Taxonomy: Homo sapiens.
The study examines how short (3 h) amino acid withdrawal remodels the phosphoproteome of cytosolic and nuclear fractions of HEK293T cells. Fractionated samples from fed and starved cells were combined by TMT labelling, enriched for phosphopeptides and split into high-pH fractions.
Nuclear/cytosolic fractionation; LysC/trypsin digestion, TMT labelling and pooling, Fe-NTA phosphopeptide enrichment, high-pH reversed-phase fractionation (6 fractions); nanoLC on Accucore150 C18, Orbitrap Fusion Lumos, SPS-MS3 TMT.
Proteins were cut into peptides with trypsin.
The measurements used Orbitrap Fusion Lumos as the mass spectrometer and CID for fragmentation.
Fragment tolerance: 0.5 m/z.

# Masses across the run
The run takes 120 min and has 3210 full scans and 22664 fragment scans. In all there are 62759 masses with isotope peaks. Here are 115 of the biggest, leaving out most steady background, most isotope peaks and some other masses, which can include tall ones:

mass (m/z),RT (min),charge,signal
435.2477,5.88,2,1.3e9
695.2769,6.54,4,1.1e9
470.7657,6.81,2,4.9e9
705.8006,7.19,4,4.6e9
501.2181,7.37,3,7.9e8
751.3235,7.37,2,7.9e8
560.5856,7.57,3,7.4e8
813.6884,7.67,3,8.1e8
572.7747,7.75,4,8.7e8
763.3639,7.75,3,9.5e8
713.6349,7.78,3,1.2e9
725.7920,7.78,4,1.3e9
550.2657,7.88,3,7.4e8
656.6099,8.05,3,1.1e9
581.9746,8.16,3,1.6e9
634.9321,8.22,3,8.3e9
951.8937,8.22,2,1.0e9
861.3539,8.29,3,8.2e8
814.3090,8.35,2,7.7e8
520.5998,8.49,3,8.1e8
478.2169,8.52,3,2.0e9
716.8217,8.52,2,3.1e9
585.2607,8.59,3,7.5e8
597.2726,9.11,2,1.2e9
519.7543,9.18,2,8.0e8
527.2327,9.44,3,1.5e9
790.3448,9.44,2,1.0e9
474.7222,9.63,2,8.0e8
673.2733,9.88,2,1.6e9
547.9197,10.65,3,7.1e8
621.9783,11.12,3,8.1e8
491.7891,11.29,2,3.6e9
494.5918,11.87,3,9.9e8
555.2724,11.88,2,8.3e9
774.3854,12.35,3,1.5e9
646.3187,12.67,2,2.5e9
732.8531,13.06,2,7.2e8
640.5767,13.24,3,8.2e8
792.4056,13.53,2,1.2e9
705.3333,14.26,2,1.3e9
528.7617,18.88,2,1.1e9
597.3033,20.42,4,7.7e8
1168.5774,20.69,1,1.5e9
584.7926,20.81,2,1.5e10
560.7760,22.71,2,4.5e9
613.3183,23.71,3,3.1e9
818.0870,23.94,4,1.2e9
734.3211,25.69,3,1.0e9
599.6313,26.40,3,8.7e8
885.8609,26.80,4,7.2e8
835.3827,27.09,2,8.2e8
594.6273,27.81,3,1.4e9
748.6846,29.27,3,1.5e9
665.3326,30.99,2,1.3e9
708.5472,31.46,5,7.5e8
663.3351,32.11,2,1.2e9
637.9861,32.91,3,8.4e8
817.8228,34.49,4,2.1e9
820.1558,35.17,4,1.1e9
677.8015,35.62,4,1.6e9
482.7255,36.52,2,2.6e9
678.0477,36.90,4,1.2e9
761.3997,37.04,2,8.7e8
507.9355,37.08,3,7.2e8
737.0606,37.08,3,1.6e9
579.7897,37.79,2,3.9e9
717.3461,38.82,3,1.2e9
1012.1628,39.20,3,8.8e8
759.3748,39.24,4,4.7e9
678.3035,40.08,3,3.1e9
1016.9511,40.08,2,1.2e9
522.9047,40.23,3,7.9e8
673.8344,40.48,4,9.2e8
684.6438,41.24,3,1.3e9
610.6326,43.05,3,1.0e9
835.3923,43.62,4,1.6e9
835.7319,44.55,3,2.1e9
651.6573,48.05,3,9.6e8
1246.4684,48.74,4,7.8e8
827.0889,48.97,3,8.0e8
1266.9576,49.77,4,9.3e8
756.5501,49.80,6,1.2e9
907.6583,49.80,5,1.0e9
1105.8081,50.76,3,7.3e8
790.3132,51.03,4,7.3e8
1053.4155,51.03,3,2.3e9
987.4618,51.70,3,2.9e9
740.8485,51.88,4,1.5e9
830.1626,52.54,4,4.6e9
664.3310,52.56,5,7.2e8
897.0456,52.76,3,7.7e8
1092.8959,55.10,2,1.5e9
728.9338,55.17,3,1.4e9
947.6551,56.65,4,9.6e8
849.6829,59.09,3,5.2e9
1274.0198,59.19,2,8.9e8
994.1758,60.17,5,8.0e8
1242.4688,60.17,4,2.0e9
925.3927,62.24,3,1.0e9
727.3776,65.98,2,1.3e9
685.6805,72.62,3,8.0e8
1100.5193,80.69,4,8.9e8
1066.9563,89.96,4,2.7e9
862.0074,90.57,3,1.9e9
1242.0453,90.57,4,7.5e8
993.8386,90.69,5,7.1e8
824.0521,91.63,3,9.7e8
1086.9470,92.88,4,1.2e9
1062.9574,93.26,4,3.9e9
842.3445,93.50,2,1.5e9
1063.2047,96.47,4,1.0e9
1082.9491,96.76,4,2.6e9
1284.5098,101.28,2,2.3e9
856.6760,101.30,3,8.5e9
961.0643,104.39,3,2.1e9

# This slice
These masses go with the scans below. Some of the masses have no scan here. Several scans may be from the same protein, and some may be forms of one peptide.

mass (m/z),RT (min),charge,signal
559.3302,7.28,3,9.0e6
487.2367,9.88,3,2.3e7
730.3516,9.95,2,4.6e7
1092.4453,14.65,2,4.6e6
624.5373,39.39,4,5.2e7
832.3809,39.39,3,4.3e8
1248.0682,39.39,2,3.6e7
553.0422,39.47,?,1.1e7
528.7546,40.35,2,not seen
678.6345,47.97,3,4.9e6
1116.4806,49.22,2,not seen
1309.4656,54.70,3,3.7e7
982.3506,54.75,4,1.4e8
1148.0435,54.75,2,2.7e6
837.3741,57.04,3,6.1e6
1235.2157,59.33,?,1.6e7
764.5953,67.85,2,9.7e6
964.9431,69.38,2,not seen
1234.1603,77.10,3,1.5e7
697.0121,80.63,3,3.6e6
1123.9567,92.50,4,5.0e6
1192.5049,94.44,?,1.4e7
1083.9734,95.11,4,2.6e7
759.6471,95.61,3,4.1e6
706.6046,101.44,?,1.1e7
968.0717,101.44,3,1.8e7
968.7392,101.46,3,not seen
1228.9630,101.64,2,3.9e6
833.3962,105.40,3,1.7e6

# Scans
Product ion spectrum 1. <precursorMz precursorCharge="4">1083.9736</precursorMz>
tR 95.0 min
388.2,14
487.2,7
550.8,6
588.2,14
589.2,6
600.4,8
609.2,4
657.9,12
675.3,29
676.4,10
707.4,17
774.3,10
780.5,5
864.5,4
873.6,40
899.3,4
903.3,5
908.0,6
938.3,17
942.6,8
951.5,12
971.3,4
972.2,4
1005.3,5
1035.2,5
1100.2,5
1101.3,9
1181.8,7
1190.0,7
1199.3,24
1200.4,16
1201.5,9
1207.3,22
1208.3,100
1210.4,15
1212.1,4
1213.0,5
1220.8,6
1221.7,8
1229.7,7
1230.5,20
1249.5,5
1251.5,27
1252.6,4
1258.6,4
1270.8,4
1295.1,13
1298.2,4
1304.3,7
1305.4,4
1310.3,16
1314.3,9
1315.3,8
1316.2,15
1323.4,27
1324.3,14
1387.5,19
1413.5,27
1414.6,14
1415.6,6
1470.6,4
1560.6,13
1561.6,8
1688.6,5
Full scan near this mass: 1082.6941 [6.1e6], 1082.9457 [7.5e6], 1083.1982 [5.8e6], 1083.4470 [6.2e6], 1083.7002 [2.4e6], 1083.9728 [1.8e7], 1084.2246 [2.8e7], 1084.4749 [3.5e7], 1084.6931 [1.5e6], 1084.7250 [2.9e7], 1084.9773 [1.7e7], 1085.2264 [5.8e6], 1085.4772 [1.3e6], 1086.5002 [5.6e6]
Fragment ions: 388.2: y(3) +NVR, 487.2: y(4) +V, 675.3: y(6) +ST, 774.3: y(7) +V, 903.3: y(8) +E, 1207.3: y(21)^2, 1251.5: y(22)^2 +S, 1323.4: y(24)^2 +GS, 1387.5: y(25)^2 +Q, 971.3: b(6), 1100.2: b(7) +E, 1199.3: b(8) +V, 600.4: b(8)^2, 1413.5: b(10) +DV, 707.4: b(10)^2, 1560.6: b(11) +F, 1688.6: b(12) +Q, 873.6: b(13)^2 +G, 1230.5: b(20)^2, 1101.3: b(8)-H3PO4, 1229.7: b(21)-H3PO4^2, 588.2: y(5) or b(3), 1314.3: b(9) or y(24)-H2O^2, 676.4: y(6) 13C, 1200.4: b(8) 13C, 1414.6: b(10) 13C, 1561.6: b(11) 13C
Candidate: (tmt)-ENDS(ph)SEEVDVFQGSSPVDDIPQEETEEEEVSTVNVR, probability 50%; or (tmt)-ENDSS(ph)EEVDVFQGSSPVDDIPQEETEEEEVSTVNVR, probability 40%
Localization is not certain.
From: Sister chromatid cohesion protein PDS5 homolog B (PDS5B, Q9NTI5)

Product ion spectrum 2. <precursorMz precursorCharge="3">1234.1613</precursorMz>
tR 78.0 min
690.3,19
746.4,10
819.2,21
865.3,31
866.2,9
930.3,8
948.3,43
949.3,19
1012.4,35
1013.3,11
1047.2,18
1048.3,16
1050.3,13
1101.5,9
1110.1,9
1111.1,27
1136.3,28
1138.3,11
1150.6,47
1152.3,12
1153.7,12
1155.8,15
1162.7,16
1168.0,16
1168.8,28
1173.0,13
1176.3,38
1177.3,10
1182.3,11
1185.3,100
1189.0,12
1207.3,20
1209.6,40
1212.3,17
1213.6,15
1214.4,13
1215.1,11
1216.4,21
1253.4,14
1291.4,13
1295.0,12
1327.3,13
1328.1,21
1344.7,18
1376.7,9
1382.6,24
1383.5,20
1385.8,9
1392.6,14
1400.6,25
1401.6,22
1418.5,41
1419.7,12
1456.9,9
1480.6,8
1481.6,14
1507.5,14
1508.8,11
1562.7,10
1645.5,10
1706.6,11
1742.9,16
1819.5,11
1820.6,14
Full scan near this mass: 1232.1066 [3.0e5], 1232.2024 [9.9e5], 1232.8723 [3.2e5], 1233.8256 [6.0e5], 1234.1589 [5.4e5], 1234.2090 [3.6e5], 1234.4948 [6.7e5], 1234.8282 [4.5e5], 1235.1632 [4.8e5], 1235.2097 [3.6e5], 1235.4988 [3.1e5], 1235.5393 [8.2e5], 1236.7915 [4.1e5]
Fragment ions: 690.3: y(5), 819.2: y(6) +E, 948.3: y(7) +E, 1047.2: y(8) +V, 1176.3: y(9) +E, 1291.4: y(10) +D, 1150.6: y(18)^2, 865.3: b(5), 1012.4: b(6) +F, 1400.6: b(10), 1376.7: b(21)^2, 930.3: y(7)-H2O, 1209.6: y(20)-H3PO4^2, 1155.8: b(18)-H3PO4^2, 1213.6: b(19)-H3PO4^2, 1253.4: b(19)-H2O^2 or b(9)-H2O, 1327.3: b(21)-H3PO4^2 or b(20)^2, 1418.5: y(23)^2 or y(24)-H3PO4^2, 866.2: b(5) 13C, 949.3: y(7) 13C, 1013.3: b(6) 13C, 1177.3: y(9) 13C, 1401.6: b(10) 13C
Candidate: (tmt)-YEDEVFGDSEPELDEES(ph)EDEVEEEQEER picked at isotope +1, probability 45%; or (tmt)-YEDEVFGDS(ph)EPELDEESEDEVEEEQEER picked at isotope +1, probability 40%
Localization is not certain.
From: Ras GTPase-activating protein-binding protein 2 (G3BP2, Q9UN86)

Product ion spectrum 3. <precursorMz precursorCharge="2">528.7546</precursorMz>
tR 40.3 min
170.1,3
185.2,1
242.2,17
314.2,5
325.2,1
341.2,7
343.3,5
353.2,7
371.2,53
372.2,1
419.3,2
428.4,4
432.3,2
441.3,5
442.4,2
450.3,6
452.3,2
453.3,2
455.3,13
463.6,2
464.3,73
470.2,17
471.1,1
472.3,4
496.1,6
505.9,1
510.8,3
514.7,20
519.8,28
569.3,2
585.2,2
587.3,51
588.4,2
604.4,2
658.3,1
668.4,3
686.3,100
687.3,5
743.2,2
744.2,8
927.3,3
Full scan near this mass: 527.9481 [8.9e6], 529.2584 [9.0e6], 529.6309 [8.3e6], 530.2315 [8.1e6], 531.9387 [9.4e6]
Fragment ions: nothing assigned
Candidate: no confident match

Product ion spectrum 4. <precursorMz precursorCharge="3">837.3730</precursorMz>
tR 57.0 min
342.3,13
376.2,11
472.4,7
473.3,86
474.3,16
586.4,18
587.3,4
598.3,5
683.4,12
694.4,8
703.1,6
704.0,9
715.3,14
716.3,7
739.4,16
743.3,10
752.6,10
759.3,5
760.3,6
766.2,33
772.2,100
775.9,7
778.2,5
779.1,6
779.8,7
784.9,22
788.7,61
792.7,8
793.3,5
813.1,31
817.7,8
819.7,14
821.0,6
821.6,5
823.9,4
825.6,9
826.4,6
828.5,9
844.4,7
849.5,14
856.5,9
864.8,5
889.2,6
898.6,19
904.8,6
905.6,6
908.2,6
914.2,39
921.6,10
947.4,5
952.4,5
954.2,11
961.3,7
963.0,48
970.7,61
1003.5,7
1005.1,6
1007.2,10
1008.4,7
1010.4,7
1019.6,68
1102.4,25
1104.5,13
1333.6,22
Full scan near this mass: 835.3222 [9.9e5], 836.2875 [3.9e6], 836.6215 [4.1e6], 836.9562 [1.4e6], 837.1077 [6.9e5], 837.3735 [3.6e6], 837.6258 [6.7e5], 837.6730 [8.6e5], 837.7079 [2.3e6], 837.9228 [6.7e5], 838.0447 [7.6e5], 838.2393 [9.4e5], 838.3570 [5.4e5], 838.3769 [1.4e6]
Fragment ions: 376.2: y(1) +K(tmt), 473.3: y(2) +P, 586.4: y(3) +L, 715.3: y(4) +E, 844.4: y(5) +E, 788.7: y(11)^2, 752.6: b(11)^2, 898.6: b(13)^2 +YE, 963.0: b(14)^2 +E, 1019.6: b(15)^2 +L, 779.8: y(11)-H2O^2, 598.3: b(4)-H3PO4, 1003.5: b(7)-H2O, 703.1: b(11)-H3PO4^2, 743.3: b(11)-H2O^2, 784.9: b(12)-H3PO4^2, 849.5: b(13)-H3PO4^2, 914.2: b(14)-H3PO4^2, 970.7: b(15)-H3PO4^2, 1010.4: b(15)-H2O^2, 1007.2: y(15)-H3PO4^2 or y(6), 474.3: y(2) 13C, 587.3: y(3) 13C, 716.3: y(4) 13C
Candidate: (tmt)-VAS(ph)ETHSEGS(ph)EYEELPK(tmt), probability 30%; or (tmt)-VAS(ph)ET(ph)HSEGSEYEELPK(tmt), probability 25%; or (tmt)-VAS(ph)ETHS(ph)EGSEYEELPK(tmt), probability 20%; or (tmt)-VASET(ph)HSEGS(ph)EYEELPK(tmt), probability 10%; or something else, probability 15%
Localization is not certain.
From: Protein PRRC2B (PRRC2B, Q5JSZ5)

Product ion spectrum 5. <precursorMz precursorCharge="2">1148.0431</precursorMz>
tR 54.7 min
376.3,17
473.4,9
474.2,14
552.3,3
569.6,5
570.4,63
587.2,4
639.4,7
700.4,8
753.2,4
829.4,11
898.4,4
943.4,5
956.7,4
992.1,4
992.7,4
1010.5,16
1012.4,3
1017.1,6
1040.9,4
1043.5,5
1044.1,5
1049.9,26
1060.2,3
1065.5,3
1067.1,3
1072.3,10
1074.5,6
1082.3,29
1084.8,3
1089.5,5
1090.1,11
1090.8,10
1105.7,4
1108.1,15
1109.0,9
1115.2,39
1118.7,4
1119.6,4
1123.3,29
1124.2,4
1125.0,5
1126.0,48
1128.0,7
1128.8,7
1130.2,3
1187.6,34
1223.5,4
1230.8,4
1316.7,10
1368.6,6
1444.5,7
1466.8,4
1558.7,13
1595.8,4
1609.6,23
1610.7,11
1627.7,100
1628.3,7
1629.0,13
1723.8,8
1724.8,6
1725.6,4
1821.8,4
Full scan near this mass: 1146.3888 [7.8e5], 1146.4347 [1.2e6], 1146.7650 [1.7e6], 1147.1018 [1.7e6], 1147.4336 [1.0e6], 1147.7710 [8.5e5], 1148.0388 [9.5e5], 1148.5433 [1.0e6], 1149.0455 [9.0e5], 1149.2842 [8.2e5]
Fragment ions: 376.3: y(1) +K(tmt), 473.4: y(2) +P, 570.4: y(3) +P, 1223.5: y(8), 1466.8: y(10) +NE, 1595.8: y(11) +E, 474.2: b(2) +(tmt)-ED, 587.2: b(3) +I, 700.4: b(4) +L, 829.4: b(5) +E, 943.4: b(6) +N, 1072.3: b(7) +E, 1187.6: b(8) +D, 1316.7: b(9) +E, 1558.7: b(11) +QN, 552.3: y(3)-H2O, 639.4: y(4)-H3PO4, 1010.5: y(7)-H3PO4, 1368.6: y(10)-H3PO4, 1723.8: y(13)-H3PO4, 1627.7: b(12)-H3PO4, 1724.8: b(13)-H3PO4
Candidate: (tmt)-EDILENEDEQNS(ph)PPK(tmt), probability 99%
From: Sister chromatid cohesion protein PDS5 homolog B (PDS5B, Q9NTI5)

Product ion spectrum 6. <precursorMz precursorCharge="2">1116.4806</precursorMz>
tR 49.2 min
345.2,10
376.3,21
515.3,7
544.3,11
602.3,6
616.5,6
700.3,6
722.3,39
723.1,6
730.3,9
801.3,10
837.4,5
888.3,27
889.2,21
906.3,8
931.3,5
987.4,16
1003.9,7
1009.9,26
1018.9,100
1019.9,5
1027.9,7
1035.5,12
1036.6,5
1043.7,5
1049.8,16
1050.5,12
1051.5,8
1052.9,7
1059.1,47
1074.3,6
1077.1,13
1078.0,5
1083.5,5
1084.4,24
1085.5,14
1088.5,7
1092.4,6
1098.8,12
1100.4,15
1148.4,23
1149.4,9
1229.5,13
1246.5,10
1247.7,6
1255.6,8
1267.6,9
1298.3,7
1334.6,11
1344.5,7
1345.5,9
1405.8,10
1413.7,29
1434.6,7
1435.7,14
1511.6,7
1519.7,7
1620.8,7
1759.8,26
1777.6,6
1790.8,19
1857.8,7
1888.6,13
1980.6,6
Fragment ions: 700.3: y(6), 1148.4: y(10), 1344.5: y(12) +PV, 730.3: y(13)^2 +D, 345.2: b(1) +(tmt)-D, 888.3: b(5), 1084.4: b(7) +PV, 602.3: y(6)-H3PO4, 1050.5: y(10)-H3PO4, 1229.5: y(11)-H2O, 1246.5: y(12)-H3PO4, 1334.6: b(10)-NH3, 1434.6: b(11)-H3PO4, 1085.5: b(7) 13C
Candidate: (tmt)-DHYQDPVPGIT(ph)PSSS(ph)SR, probability 25%; or (tmt)-DHYQDPVPGIT(ph)PSSSS(ph)R, probability 20%; or (tmt)-DHYQDPVPGIT(ph)PSS(ph)SSR, probability 20%; or (tmt)-DHYQDPVPGIT(ph)PS(ph)SSSR, probability 20%; or something else, probability 15%
Localization is not certain.
From: Transcription elongation factor SPT6 (SUPT6H, Q7KZ85)

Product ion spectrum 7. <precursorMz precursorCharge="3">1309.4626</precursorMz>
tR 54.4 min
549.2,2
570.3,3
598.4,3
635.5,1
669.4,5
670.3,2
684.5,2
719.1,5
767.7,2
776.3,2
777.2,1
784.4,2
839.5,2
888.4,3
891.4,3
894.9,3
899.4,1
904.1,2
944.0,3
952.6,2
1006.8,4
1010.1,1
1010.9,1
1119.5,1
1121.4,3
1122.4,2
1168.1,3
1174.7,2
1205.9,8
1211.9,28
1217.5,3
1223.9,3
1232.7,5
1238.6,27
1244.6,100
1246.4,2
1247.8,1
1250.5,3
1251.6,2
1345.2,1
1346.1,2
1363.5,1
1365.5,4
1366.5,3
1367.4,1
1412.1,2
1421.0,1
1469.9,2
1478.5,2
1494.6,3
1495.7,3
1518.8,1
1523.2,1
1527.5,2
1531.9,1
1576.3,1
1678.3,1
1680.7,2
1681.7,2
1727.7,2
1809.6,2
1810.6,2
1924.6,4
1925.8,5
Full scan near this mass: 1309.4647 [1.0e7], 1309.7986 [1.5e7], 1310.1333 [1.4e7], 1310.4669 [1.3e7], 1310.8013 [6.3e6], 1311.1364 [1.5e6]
Fragment ions: 570.3: y(3) +GHK(tmt), 669.4: y(4) +V, 784.4: y(5) +D, 598.4: y(8)^2 +S(ph)ED, 767.7: y(11)^2 +S(ph)GD, 891.4: b(6), 1250.5: b(9) +DDE, 1365.5: b(10) +D, 1494.6: b(11) +E, 1680.7: b(13) +GE, 1924.6: b(15) +ED, 888.4: y(14)-H3PO4^2, 1168.1: y(19)-H3PO4^2, 1412.1: y(23)-H3PO4^2, 1527.5: y(25)-H3PO4^2, 670.3: y(4) 13C, 1251.6: b(9) 13C, 1495.7: b(11) 13C, 1681.7: b(13) 13C, 1925.8: b(15) 13C
Candidate: (tmt)-GFINDDDDEDEGEEDEGS(ph)DS(ph)GDS(ph)EDDVGHK(tmt), probability 95%
From: Transcription elongation factor SPT6 (SUPT6H, Q7KZ85)

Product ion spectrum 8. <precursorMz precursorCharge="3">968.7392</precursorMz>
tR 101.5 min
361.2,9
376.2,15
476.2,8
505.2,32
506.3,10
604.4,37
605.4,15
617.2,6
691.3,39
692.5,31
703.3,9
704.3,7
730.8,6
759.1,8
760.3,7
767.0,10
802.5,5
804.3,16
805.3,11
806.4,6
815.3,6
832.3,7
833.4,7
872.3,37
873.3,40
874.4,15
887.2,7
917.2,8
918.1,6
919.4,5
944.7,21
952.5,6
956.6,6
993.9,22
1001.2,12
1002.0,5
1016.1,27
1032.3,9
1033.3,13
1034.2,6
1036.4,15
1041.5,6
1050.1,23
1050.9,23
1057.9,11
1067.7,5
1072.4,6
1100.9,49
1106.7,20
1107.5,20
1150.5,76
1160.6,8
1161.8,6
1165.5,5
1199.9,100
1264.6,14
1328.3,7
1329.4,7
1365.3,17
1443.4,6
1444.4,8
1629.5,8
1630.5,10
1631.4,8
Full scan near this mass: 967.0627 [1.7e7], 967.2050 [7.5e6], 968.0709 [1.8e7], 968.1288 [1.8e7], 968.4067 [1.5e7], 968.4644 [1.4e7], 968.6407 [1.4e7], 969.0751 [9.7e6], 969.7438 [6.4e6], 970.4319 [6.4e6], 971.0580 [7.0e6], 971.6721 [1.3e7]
Fragment ions: 361.2: y(2) +WR, 476.2: y(3) +D, 604.4: y(4) +Q, 691.3: y(5) +S, 804.3: y(6) +L, 917.2: y(7) +L, 1032.3: y(8) +D, 1160.6: y(9) +Q, 730.8: y(12)^2 +GEL, 617.2: b(3) +(tmt)-EEE, 1444.4: b(10), 1630.5: b(12) +GE, 872.3: b(13)^2 +L, 1106.7: b(17)^2, 1150.5: b(18)^2 +S, 1365.3: b(21)^2 +QDW, 767.0: b(12)-H3PO4^2, 887.2: b(14)-H3PO4^2, 1041.5: b(16)-H2O^2, 1057.9: b(17)-H3PO4^2, 1165.5: b(19)-H3PO4^2, 944.7: b(15)-H3PO4^2 or y(16)-H3PO4^2, 993.9: b(15)^2 or y(16)^2, 605.4: y(4) 13C, 918.1: y(7) 13C, 1631.4: b(12) 13C
Candidate: (tmt)-EEEN(deam)ADS(ph)DDEGELQDLLSQDWR picked at isotope +1, probability 45%; or (tmt)-EEENADS(ph)DDEGELQDLLSQDWR picked at isotope +2, probability 40%; or something else, probability 15%
The 1 Da shift has two readings: isotope or deamidation.
From: Zinc finger protein 830 (ZNF830, Q96NB3)

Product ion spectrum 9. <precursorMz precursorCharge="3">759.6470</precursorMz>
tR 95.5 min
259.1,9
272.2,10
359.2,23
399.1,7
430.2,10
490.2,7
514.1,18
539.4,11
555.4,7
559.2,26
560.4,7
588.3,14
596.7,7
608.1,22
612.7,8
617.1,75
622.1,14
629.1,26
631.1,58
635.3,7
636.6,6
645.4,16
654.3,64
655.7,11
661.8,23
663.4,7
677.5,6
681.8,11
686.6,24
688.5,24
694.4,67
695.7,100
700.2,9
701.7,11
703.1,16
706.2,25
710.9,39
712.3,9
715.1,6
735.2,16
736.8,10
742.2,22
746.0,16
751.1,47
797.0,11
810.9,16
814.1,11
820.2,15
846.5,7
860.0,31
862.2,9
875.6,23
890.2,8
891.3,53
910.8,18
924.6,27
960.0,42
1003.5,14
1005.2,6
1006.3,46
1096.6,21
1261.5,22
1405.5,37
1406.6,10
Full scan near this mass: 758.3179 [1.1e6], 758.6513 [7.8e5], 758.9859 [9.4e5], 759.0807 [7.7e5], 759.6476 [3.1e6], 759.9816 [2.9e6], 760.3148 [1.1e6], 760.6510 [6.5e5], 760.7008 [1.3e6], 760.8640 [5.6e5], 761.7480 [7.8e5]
Fragment ions: nothing assigned
Candidate: no peptide assigned

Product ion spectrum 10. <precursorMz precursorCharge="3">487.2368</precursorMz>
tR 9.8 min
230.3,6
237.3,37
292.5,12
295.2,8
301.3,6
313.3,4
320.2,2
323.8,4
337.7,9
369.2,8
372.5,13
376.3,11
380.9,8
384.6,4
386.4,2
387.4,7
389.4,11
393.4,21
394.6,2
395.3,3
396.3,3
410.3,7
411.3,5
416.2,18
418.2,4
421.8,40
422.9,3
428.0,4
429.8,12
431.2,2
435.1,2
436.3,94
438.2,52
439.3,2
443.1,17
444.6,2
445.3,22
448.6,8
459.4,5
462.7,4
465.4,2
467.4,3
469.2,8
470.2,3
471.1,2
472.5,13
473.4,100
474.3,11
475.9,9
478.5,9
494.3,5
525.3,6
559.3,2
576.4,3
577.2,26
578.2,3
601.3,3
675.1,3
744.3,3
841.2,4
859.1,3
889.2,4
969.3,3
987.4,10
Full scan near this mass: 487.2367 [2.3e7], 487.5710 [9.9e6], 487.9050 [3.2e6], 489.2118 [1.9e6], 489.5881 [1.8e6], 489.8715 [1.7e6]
Fragment ions: 376.3: y(1) +K(tmt), 473.4: y(2) +P, 237.3: y(2)^2, 601.3: y(3) +Q, 393.4: y(5)^2 +PS, 525.3: y(7)^2 +PS(ph), 987.4: b(6), 428.0: y(6)-H3PO4^2, 410.3: b(2)-H3PO4, 577.2: b(3)-H3PO4, 337.7: b(4)-H3PO4^2, 445.3: b(6)-H3PO4^2, 474.3: y(2) 13C, 578.2: b(3)-H3PO4 13C
Candidate: (tmt)-T(ph)PS(ph)PSQPK(tmt), probability 99%
From: Sister chromatid cohesion protein PDS5 homolog B (PDS5B, Q9NTI5)

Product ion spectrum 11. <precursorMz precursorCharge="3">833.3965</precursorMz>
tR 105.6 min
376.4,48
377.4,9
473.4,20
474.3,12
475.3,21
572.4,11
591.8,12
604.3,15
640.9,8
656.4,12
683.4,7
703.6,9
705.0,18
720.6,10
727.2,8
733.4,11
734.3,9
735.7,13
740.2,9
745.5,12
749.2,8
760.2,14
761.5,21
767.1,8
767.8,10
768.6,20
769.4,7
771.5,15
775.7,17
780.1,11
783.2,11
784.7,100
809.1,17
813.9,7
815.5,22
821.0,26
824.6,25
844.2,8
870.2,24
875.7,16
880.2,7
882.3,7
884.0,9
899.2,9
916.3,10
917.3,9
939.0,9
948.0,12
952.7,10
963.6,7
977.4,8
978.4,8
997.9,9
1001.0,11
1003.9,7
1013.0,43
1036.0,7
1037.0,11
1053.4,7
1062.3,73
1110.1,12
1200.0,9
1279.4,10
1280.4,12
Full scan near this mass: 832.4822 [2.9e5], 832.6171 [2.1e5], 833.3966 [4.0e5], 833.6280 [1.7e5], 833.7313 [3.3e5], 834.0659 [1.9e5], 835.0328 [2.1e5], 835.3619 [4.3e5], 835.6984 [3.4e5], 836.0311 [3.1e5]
Fragment ions: 376.4: y(1) +K(tmt), 475.3: y(2) +V, 604.3: y(3) +E, 977.4: y(6) +DEE, 1279.4: b(9), 705.0: b(10)^2 +E, 761.5: b(11)^2 +L, 948.0: b(14)^2 +DEE, 1062.3: b(16)^2 +EV, 824.6: y(12)-H3PO4^2, 899.2: b(14)-H3PO4^2, 939.0: b(14)-H2O^2, 963.6: b(15)-H3PO4^2, 733.4: y(4) or y(10)^2, 377.4: y(1) 13C
Candidate: (tmt)-SS(ph)PATS(ph)LFVELDEEEVK(tmt), probability 40%; or (tmt)-S(ph)S(ph)PATSLFVELDEEEVK(tmt), probability 20%; or (tmt)-SS(ph)PAT(ph)SLFVELDEEEVK(tmt), probability 15%; or (tmt)-SSPAT(ph)S(ph)LFVELDEEEVK(tmt), probability 5%; or something else, probability 20%
Localization is not certain.
From: Bcl-2-like protein 13 (BCL2L13, Q9BXK5)

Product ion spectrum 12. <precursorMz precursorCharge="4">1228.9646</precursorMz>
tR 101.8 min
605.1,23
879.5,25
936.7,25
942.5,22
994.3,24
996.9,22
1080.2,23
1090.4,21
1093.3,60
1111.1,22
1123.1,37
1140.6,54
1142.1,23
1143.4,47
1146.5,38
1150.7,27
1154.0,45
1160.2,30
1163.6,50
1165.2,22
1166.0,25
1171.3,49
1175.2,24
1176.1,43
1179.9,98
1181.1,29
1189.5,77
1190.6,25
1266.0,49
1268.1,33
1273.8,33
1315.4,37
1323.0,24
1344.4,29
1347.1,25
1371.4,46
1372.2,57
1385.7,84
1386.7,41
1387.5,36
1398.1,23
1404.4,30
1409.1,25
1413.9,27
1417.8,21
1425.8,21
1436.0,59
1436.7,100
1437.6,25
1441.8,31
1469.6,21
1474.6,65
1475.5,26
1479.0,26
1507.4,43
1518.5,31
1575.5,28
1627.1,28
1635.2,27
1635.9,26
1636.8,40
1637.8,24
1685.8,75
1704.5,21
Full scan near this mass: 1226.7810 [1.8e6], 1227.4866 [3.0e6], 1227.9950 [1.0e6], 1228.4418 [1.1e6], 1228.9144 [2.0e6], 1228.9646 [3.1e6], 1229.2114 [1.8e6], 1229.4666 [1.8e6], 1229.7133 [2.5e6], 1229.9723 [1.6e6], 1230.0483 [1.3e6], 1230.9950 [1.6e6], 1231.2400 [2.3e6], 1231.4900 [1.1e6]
Fragment ions: nothing assigned
Candidate: unassigned

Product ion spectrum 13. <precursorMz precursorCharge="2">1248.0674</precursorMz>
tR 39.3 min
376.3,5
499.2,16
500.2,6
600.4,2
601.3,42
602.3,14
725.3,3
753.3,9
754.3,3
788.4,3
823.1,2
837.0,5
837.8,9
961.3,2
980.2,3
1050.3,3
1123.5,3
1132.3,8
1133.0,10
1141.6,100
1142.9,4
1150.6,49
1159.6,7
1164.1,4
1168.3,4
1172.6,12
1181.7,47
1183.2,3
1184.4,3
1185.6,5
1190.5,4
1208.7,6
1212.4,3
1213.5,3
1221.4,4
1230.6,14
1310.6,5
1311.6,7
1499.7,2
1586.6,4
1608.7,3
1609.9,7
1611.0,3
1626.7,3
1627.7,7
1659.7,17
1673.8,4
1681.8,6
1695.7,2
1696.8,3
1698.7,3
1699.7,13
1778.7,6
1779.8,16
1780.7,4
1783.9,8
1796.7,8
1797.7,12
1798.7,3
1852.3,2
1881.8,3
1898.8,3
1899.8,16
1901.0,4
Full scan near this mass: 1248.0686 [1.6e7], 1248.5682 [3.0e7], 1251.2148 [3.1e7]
Fragment ions: 376.3: y(1) +K(tmt), 601.3: y(3) +PQ, 1185.6: y(8), 837.0: y(13)^2, 1898.8: y(15) +PE, 1181.7: b(9), 1310.6: b(10) +E, 1626.7: b(13) +STQ, 1783.9: y(14)-H2O, 1881.8: y(15)-NH3, 499.2: b(3)-H3PO4, 725.3: b(5)-H3PO4, 1050.3: b(8)-H2O, 1212.4: b(10)-H3PO4, 1608.7: b(13)-H2O, 1695.7: b(14)-H2O, 1696.8: b(14)-NH3, 1796.7: b(15)-H3PO4, 500.2: b(3)-H3PO4 13C, 602.3: y(3) 13C, 1213.5: b(10)-H3PO4 13C
Candidate: (tmt)-AES(ph)PESSAIESTQST(ph)PQK(tmt), probability 55%; or (tmt)-AES(ph)PESSAIESTQS(ph)TPQK(tmt), probability 15%; or (tmt)-AESPES(ph)SAIESTQST(ph)PQK(tmt), probability 5%; or something else, probability 25%
Localization is not certain.
From: Sister chromatid cohesion protein PDS5 homolog B (PDS5B, Q9NTI5), if the peptide is right

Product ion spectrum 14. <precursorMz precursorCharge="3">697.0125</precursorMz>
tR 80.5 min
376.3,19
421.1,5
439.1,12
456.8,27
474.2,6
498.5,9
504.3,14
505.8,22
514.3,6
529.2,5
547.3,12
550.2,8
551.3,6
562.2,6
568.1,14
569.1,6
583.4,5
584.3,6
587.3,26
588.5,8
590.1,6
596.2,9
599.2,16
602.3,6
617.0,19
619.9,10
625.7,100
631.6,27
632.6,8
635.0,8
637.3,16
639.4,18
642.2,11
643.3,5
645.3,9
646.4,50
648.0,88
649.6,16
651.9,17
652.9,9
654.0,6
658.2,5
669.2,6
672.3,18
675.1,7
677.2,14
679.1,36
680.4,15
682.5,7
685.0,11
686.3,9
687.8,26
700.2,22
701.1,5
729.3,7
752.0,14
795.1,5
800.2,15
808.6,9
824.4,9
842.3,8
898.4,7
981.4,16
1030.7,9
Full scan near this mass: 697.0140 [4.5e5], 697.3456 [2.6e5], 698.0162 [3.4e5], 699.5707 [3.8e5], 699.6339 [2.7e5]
Fragment ions: 376.3: y(1) +K(tmt), 504.3: y(2) +Q, 505.8: y(6)^2, 752.0: y(10)^2, 474.2: b(2) +(tmt)-DE, 587.3: b(3) +I, 898.4: b(6) +LPT, 645.3: b(9)^2 +T(ph)PI, 456.8: y(6)-H3PO4^2, 547.3: y(7)-H3PO4^2, 646.4: y(9)-H3PO4^2, 672.3: a(4), 808.6: y(11)^2 or b(12)-H3PO4^2, 588.5: b(3) 13C
Candidate: (tmt)-DEILPTT(ph)PIS(ph)EQK(tmt), probability 95%
From: Small ribosomal subunit protein uS3 (RPS3, P23396)

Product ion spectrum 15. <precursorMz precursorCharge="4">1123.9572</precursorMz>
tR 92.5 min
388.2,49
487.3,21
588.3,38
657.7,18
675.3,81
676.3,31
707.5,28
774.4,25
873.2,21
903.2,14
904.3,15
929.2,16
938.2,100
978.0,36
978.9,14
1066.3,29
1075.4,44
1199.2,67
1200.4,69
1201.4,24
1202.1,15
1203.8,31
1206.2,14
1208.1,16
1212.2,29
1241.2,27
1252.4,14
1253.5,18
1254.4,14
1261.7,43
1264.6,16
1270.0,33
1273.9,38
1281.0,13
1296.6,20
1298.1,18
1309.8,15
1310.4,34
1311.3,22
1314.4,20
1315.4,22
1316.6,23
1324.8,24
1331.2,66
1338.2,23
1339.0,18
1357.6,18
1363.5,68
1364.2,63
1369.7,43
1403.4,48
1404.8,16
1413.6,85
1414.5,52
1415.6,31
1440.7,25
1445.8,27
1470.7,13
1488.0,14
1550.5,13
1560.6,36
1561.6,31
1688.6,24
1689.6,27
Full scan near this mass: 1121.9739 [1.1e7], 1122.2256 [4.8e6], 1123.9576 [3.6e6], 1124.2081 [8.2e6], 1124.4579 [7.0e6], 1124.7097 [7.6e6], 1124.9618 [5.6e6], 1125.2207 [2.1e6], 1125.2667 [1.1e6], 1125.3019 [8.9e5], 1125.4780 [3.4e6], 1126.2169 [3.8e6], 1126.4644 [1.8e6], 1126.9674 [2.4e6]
Fragment ions: 388.2: y(3) +NVR, 487.3: y(4) +V, 675.3: y(6) +ST, 774.4: y(7) +V, 1403.4: y(24)^2, 1314.4: b(9), 1560.6: b(11) +VF, 1688.6: b(12) +Q, 1253.5: b(19)^2, 1310.4: b(20)^2 +I, 1315.4: b(10)-H3PO4, 588.3: y(5) or b(3), 873.2: b(6)-H3PO4 or b(13)^2, 1413.6: b(10) or b(22)-H2O^2, 676.3: y(6) 13C, 1561.6: b(11) 13C, 1689.6: b(12) 13C
Candidate: (tmt)-ENDS(ph)SEEVDVFQGS(ph)S(ph)PVDDIPQEETEEEEVSTVNVR, probability 20%; or (tmt)-ENDSS(ph)EEVDVFQGS(ph)S(ph)PVDDIPQEETEEEEVSTVNVR, probability 20%; or (tmt)-ENDS(ph)SEEVDVFQGSS(ph)PVDDIPQEET(ph)EEEEVSTVNVR, probability 20%; or (tmt)-ENDSS(ph)EEVDVFQGSS(ph)PVDDIPQEET(ph)EEEEVSTVNVR, probability 15%; or something else, probability 25%
Localization is not certain.
From: Sister chromatid cohesion protein PDS5 homolog B (PDS5B, Q9NTI5), if the peptide is right

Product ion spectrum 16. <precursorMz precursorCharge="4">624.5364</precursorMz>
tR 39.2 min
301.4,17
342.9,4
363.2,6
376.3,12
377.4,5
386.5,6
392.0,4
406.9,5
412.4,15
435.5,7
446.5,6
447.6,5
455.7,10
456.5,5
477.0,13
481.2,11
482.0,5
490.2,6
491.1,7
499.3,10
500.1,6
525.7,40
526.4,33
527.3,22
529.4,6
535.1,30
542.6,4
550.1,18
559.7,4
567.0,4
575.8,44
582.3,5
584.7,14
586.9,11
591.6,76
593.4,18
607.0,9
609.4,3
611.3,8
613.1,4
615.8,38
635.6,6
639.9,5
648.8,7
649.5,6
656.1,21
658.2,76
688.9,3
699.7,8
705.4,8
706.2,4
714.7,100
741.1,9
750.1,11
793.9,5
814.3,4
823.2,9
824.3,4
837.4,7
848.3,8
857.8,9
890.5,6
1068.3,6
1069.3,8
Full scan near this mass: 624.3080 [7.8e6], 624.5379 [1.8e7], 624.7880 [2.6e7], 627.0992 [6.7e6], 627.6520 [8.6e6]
Fragment ions: 376.3: y(1) +K(tmt), 550.1: y(7)^2, 593.4: y(8)^2 +S, 658.2: y(9)^2 +E, 714.7: y(10)^2 +I, 823.2: b(5), 455.7: b(6)^2 +S, 1068.3: b(8) +SA, 591.6: b(9)^2 +I, 656.1: b(10)^2 +E, 699.7: b(11)^2 +S, 857.8: b(14)^2 +TQS, 342.9: y(4)-H3PO4^2, 386.5: y(5)-H3PO4^2, 705.4: y(10)-H2O^2, 607.0: b(10)-H3PO4^2, 848.3: b(14)-H2O^2, 301.4: y(3)^2 or b(1), 412.4: b(5)^2 or b(2)-H2O, 741.1: b(12)-H2O^2 or y(11)-H2O^2, 750.1: y(11)^2 or b(12)^2, 824.3: b(5) 13C
Candidate: (tmt)-AES(ph)PESSAIESTQST(ph)PQK(tmt), probability 65%; or (tmt)-AES(ph)PESSAIESTQS(ph)TPQK(tmt), probability 15%; or (tmt)-AES(ph)PESSAIEST(ph)QSTPQK(tmt), probability 5%; or (tmt)-AES(ph)PESS(ph)AIESTQSTPQK(tmt), probability 5%
Localization is not certain.
From: Sister chromatid cohesion protein PDS5 homolog B (PDS5B, Q9NTI5)

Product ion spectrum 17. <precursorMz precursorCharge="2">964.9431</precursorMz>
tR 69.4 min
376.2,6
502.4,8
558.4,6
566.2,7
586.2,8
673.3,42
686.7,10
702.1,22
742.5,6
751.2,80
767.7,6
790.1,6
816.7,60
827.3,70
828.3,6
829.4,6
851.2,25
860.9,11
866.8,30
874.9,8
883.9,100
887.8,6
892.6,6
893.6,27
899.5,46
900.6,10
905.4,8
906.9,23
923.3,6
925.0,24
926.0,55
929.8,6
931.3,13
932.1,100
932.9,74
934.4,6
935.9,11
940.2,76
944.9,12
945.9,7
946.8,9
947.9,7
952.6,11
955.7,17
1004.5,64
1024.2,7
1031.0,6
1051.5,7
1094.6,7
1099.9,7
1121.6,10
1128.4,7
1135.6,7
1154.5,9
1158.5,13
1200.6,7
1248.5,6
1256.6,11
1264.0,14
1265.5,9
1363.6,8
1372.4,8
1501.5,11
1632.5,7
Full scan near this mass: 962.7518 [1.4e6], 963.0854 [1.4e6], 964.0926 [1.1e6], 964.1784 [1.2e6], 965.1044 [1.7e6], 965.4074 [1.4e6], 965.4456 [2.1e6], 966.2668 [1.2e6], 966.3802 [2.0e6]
Fragment ions: 566.2: y(4), 1004.5: y(8), 1256.6: y(10) +AT(ph), 686.7: y(11)^2 +D, 558.4: b(4), 673.3: b(5) +D, 1135.6: b(9), 1248.5: b(10) +L, 1363.6: b(11) +D, 1158.5: y(10)-H3PO4, 827.3: b(7)-H3PO4, 1265.5: b(11)-H3PO4, 955.7: parent-H2O^2, 828.3: b(7)-H3PO4 13C
Candidate: (tmt)-SIAGDAT(ph)PLLDEM(ox)DR, probability 60%; or something else, probability 40%
From: Transcription elongation factor SPT6 (SUPT6H, Q7KZ85), if the peptide is right

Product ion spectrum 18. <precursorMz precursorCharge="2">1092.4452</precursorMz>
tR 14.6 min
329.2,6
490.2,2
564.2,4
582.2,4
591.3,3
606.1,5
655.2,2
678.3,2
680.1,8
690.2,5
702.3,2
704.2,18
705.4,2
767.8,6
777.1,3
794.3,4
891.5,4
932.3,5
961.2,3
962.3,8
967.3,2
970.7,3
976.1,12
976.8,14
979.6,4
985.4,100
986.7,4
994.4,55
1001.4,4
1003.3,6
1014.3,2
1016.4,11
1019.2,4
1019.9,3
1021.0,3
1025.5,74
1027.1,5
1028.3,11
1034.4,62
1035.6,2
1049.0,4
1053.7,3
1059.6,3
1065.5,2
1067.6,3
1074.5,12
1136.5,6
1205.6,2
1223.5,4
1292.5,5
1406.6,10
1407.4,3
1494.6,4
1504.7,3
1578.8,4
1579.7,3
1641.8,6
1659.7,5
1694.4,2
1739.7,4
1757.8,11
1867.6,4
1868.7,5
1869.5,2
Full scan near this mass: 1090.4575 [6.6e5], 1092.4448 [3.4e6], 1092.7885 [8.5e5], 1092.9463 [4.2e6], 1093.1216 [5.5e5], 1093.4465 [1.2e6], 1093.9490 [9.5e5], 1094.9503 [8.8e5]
Fragment ions: 329.2: y(3) +PGR, 680.1: y(6) +PSS(ph), 794.3: y(7) +N, 961.2: y(8) +S(ph), 1407.4: y(13), 704.2: y(13)^2, 1494.6: y(14) +S, 1694.4: y(16) +TV, 490.2: b(2) +(tmt)-ME, 591.3: b(3) +T, 690.2: b(4) +V, 891.5: b(6) +SN, 962.3: b(7) +A, 1136.5: b(9) +SS, 1223.5: b(10) +S, 1504.7: b(12) +S(ph)N, 582.2: y(6)-H3PO4, 655.2: y(13)-H3PO4^2, 1292.5: b(11)-H3PO4, 1406.6: b(12)-H3PO4, 1757.8: b(15)-H3PO4
Candidate: (tmt)-METVSNASSSS(ph)NPSS(ph)PGR, probability 80%; or (tmt)-METVSNASSSS(ph)NPS(ph)SPGR, probability 15%
Localization is not certain.
From: Sister chromatid cohesion protein PDS5 homolog B (PDS5B, Q9NTI5)

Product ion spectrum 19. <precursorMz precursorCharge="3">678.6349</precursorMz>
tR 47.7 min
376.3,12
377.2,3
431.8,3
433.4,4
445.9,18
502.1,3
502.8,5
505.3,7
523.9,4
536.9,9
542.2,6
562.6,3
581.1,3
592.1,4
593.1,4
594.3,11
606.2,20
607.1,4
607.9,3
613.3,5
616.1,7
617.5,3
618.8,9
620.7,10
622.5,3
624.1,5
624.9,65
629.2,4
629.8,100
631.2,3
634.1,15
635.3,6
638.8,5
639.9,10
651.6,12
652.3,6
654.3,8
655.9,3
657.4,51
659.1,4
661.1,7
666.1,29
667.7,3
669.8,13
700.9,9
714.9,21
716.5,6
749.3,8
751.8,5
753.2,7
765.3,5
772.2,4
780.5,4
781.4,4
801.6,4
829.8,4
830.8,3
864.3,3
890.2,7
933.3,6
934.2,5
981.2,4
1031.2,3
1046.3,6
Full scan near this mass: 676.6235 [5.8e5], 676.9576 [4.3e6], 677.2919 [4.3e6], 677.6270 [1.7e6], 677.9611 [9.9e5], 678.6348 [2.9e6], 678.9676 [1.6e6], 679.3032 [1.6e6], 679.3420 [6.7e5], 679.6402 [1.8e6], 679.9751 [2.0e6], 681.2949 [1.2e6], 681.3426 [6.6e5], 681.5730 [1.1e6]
Fragment ions: 376.3: y(1) +K(tmt), 505.3: y(2) +E, 749.3: y(4) +DE, 864.3: y(5) +D, 714.9: y(9)^2, 606.2: b(3) +(tmt)-M(ox)ND, 753.2: b(4) +F, 445.9: b(5)^2 +H, 700.9: b(9)^2, 765.3: b(10)^2 +E, 536.9: b(7)-H3PO4^2, 594.3: b(8)-H3PO4^2, 651.6: b(9)-H3PO4^2, 716.5: b(10)-H3PO4^2, 634.1: b(8)-H2O^2 or y(3), 607.1: b(3) 13C
Candidate: (tmt)-M(ox)NDFHIS(ph)DDEEK(tmt), probability 99%
From: Microtubule-associated protein 9 (MAP9, Q49MG5)

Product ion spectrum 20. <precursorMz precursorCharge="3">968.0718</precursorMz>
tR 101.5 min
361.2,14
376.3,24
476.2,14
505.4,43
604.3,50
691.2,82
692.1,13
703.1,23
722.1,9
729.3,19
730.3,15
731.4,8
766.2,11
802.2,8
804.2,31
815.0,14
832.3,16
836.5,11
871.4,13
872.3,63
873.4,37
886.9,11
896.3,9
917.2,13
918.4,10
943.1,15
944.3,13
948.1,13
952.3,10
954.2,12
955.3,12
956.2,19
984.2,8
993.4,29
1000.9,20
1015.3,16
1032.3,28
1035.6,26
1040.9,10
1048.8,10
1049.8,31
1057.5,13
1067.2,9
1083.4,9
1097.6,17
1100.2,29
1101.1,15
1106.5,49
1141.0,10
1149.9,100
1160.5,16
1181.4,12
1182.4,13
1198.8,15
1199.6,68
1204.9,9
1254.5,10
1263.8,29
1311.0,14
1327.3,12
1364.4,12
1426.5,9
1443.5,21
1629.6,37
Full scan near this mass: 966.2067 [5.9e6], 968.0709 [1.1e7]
Fragment ions: 361.2: y(2) +WR, 476.2: y(3) +D, 604.3: y(4) +Q, 691.2: y(5) +S, 804.2: y(6) +L, 1032.3: y(8) +DL, 1160.5: y(9) +Q, 802.2: b(5), 1443.5: b(10), 1629.6: b(12) +GE, 872.3: b(13)^2 +L, 1049.8: b(16)^2 +QDL, 1106.5: b(17)^2 +L, 1149.9: b(18)^2 +S, 1181.4: b(8)-H2O, 1182.4: b(8)-NH3, 1426.5: b(10)-NH3, 766.2: b(12)-H3PO4^2, 886.9: b(14)-H3PO4^2, 1000.9: b(16)-H3PO4^2, 1040.9: b(16)-H2O^2, 1057.5: b(17)-H3PO4^2, 1097.6: b(17)-H2O^2, 1141.0: b(18)-H2O^2, 917.2: b(6) or y(7), 993.4: y(16)^2 or b(15)^2, 1199.6: b(8) or y(20)-NH3^2, 692.1: y(5) 13C
Candidate: (tmt)-EEENADS(ph)DDEGELQDLLSQDWR, probability 99%
From: Zinc finger protein 830 (ZNF830, Q96NB3)

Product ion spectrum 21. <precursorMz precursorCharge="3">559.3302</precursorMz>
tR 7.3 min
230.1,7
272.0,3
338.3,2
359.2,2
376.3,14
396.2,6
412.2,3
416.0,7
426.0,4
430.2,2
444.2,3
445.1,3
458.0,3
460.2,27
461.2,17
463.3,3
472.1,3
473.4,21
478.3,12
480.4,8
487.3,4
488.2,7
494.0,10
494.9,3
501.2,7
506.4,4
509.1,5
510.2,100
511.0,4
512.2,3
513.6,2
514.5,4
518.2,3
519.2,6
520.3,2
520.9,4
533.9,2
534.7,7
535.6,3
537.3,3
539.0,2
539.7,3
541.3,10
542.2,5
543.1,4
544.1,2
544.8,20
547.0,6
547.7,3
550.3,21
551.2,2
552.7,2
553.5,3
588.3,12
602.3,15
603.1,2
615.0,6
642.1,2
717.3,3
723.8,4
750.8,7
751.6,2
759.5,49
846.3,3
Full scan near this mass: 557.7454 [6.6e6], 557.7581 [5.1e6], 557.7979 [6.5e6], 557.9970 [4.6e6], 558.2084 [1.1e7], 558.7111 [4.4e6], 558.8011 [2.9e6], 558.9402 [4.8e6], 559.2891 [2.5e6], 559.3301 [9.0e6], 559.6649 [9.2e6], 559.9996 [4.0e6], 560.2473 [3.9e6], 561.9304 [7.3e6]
Fragment ions: 376.3: y(1) +K(tmt), 473.4: y(2) +P, 544.8: y(5)^2 +EQK(tmt), 359.2: b(1) +(tmt)-E, 460.2: b(2) +T, 846.3: b(5) +EEQ, 602.3: b(6)^2 +K(tmt)
Candidate: (tmt)-ETEEQK(tmt)PK(tmt), probability 70%; or something else, probability 30%
From: Coiled-coil domain-containing protein 39 (CCDC39, Q9UFE4), if the peptide is right

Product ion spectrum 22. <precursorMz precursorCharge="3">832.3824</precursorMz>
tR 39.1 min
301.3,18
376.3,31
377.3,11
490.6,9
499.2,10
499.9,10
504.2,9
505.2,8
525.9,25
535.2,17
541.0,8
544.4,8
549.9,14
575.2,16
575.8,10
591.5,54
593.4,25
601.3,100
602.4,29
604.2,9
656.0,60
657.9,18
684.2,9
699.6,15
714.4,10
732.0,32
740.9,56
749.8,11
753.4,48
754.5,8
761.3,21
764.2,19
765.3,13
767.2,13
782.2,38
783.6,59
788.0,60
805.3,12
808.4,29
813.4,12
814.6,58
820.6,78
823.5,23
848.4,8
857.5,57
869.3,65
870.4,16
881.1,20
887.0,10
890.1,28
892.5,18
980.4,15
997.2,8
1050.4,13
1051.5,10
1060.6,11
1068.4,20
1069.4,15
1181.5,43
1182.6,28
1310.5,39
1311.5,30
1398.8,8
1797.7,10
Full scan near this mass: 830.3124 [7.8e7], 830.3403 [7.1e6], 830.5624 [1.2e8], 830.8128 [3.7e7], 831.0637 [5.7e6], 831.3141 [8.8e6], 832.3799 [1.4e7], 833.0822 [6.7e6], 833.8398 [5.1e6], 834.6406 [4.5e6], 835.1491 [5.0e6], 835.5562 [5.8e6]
Fragment ions: 376.3: y(1) +K(tmt), 504.2: y(2) +Q, 601.3: y(3) +P, 782.2: y(4) +T(ph), 869.3: y(5) +S, 549.9: y(7)^2 +TQ, 593.4: y(8)^2 +S, 657.9: y(9)^2 +E, 714.4: y(10)^2 +I, 1068.4: b(8), 1181.5: b(9) +I, 591.5: b(9)^2, 1310.5: b(10) +E, 656.0: b(10)^2, 699.6: b(11)^2 +S, 857.5: b(14)^2 +TQS, 1060.6: b(17)^2 +T(ph)PQ, 980.4: y(6)-NH3, 541.0: y(7)-H2O^2, 544.4: y(8)-H3PO4^2, 788.0: y(13)-H3PO4^2, 892.5: y(14)-H2O^2, 1050.4: b(8)-H2O, 808.4: b(14)-H3PO4^2, 848.4: b(14)-H2O^2, 301.3: y(3)^2 or b(1), 740.9: b(12)-H2O^2 or y(11)-H2O^2, 749.8: y(11)^2 or b(12)^2, 377.3: y(1) 13C, 602.4: y(3) 13C, 870.4: y(5) 13C, 1051.5: b(8)-H2O 13C, 1069.4: b(8) 13C, 1182.6: b(9) 13C, 1311.5: b(10) 13C
Candidate: (tmt)-AES(ph)PESSAIESTQST(ph)PQK(tmt), probability 95%
From: Sister chromatid cohesion protein PDS5 homolog B (PDS5B, Q9NTI5)

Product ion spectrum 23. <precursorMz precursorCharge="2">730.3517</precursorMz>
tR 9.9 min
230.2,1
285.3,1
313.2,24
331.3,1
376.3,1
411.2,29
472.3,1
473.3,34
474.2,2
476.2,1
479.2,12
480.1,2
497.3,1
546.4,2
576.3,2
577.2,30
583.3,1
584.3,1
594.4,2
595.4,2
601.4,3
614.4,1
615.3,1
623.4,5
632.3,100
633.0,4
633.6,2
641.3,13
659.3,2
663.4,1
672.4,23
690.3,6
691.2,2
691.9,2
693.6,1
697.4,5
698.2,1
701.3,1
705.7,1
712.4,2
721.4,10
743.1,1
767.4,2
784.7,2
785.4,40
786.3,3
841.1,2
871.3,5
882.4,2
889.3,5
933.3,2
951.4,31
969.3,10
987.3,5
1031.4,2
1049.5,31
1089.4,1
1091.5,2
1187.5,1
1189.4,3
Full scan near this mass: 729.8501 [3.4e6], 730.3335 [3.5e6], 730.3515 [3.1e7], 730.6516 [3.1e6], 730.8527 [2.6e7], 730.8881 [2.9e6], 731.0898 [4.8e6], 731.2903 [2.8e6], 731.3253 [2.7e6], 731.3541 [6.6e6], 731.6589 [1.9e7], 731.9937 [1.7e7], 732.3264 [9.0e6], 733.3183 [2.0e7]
Same neutral mass as scan 10, in a different charge state and at about the same time. The peaks in common include scan 10's b(6), y(2) and y(3).
Fragment ions: 473.3: y(2) +PK(tmt), 601.4: y(3) +Q, 785.4: y(5) +PS, 1049.5: y(7) +PS(ph), 411.2: b(1) +(tmt)-T(ph), 987.3: b(6), 951.4: y(7)-H3PO4, 577.2: b(3)-H3PO4, 889.3: b(6)-H3PO4, 969.3: b(6)-H2O, 721.4: parent-H2O^2, 474.2: y(2) 13C, 786.3: y(5) 13C
Candidate: (tmt)-T(ph)PS(ph)PSQPK(tmt), probability 60%; or (tmt)-T(ph)PSPS(ph)QPK(tmt), probability 40%
Localization is not certain.
From: Sister chromatid cohesion protein PDS5 homolog B (PDS5B, Q9NTI5)

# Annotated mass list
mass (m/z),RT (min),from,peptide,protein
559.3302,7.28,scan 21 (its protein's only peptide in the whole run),(tmt)-ETEEQK(tmt)PK(tmt) (uncertain),"CCDC39, if the peptide is right (rests on one peptide)"
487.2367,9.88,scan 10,(tmt)-T(ph)PS(ph)PSQPK(tmt),PDS5B
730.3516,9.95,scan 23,(tmt)-T(ph)PS(ph)PSQPK(tmt) (site uncertain),PDS5B
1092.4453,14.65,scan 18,(tmt)-METVSNASSSS(ph)NPSS(ph)PGR (site uncertain),PDS5B
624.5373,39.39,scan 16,(tmt)-AES(ph)PESSAIESTQST(ph)PQK(tmt) (site uncertain),PDS5B
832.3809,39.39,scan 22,(tmt)-AES(ph)PESSAIESTQST(ph)PQK(tmt),PDS5B
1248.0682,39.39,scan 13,(tmt)-AES(ph)PESSAIESTQST(ph)PQK(tmt) (uncertain),"PDS5B, if the peptide is right"
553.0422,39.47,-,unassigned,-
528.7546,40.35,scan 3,unassigned,-
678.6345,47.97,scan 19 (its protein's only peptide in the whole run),(tmt)-M(ox)NDFHIS(ph)DDEEK(tmt),MAP9 (rests on one peptide)
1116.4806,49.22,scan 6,(tmt)-DHYQDPVPGIT(ph)PSSS(ph)SR (site uncertain),SUPT6H
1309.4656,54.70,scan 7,(tmt)-GFINDDDDEDEGEEDEGS(ph)DS(ph)GDS(ph)EDDVGHK(tmt),SUPT6H
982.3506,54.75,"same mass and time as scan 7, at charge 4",(tmt)-GFINDDDDEDEGEEDEGS(ph)DS(ph)GDS(ph)EDDVGHK(tmt),SUPT6H
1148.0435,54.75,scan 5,(tmt)-EDILENEDEQNS(ph)PPK(tmt),PDS5B
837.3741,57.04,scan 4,(tmt)-VAS(ph)ETHSEGS(ph)EYEELPK(tmt) (site uncertain),PRRC2B
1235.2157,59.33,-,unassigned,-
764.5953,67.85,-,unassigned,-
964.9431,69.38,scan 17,(tmt)-SIAGDAT(ph)PLLDEM(ox)DR (uncertain),"SUPT6H, if the peptide is right"
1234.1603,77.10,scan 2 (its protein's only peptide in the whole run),(tmt)-YEDEVFGDSEPELDEES(ph)EDEVEEEQEER picked at isotope +1 (site uncertain),G3BP2 (rests on one peptide)
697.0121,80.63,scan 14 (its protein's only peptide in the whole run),(tmt)-DEILPTT(ph)PIS(ph)EQK(tmt),RPS3 (rests on one peptide)
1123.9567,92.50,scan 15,(tmt)-ENDS(ph)SEEVDVFQGS(ph)S(ph)PVDDIPQEETEEEEVSTVNVR (only a guess),"PDS5B, if the peptide is right"
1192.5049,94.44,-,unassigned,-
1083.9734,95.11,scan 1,(tmt)-ENDS(ph)SEEVDVFQGSSPVDDIPQEETEEEEVSTVNVR (site uncertain),PDS5B
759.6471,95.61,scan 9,unassigned,-
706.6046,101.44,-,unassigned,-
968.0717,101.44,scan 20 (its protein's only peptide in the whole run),(tmt)-EEENADS(ph)DDEGELQDLLSQDWR,ZNF830 (rests on one peptide)
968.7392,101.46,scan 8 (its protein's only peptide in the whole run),(tmt)-EEEN(deam)ADS(ph)DDEGELQDLLSQDWR picked at isotope +1 (uncertain),ZNF830 (rests on one peptide)
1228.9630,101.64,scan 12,unassigned,-
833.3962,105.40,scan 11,(tmt)-SS(ph)PATS(ph)LFVELDEEEVK(tmt) (site uncertain),BCL2L13

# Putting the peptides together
- Scans 1, 5, 10, 16, 18, 22 and 23: 5 peptides of Sister chromatid cohesion protein PDS5 homolog B (PDS5B, Q9NTI5). These scans cover residues 1152-1169, 1272-1286, 1356-1373, 1381-1388 and 1403-1438 of its 1447 residues. Scans 13 and 15 may belong here too.
- Scans 6 and 7: 2 peptides of Transcription elongation factor SPT6 (SUPT6H, Q7KZ85). These scans cover residues 56-85 and 1513-1529 of its 1726 residues. Scan 17 may belong here too.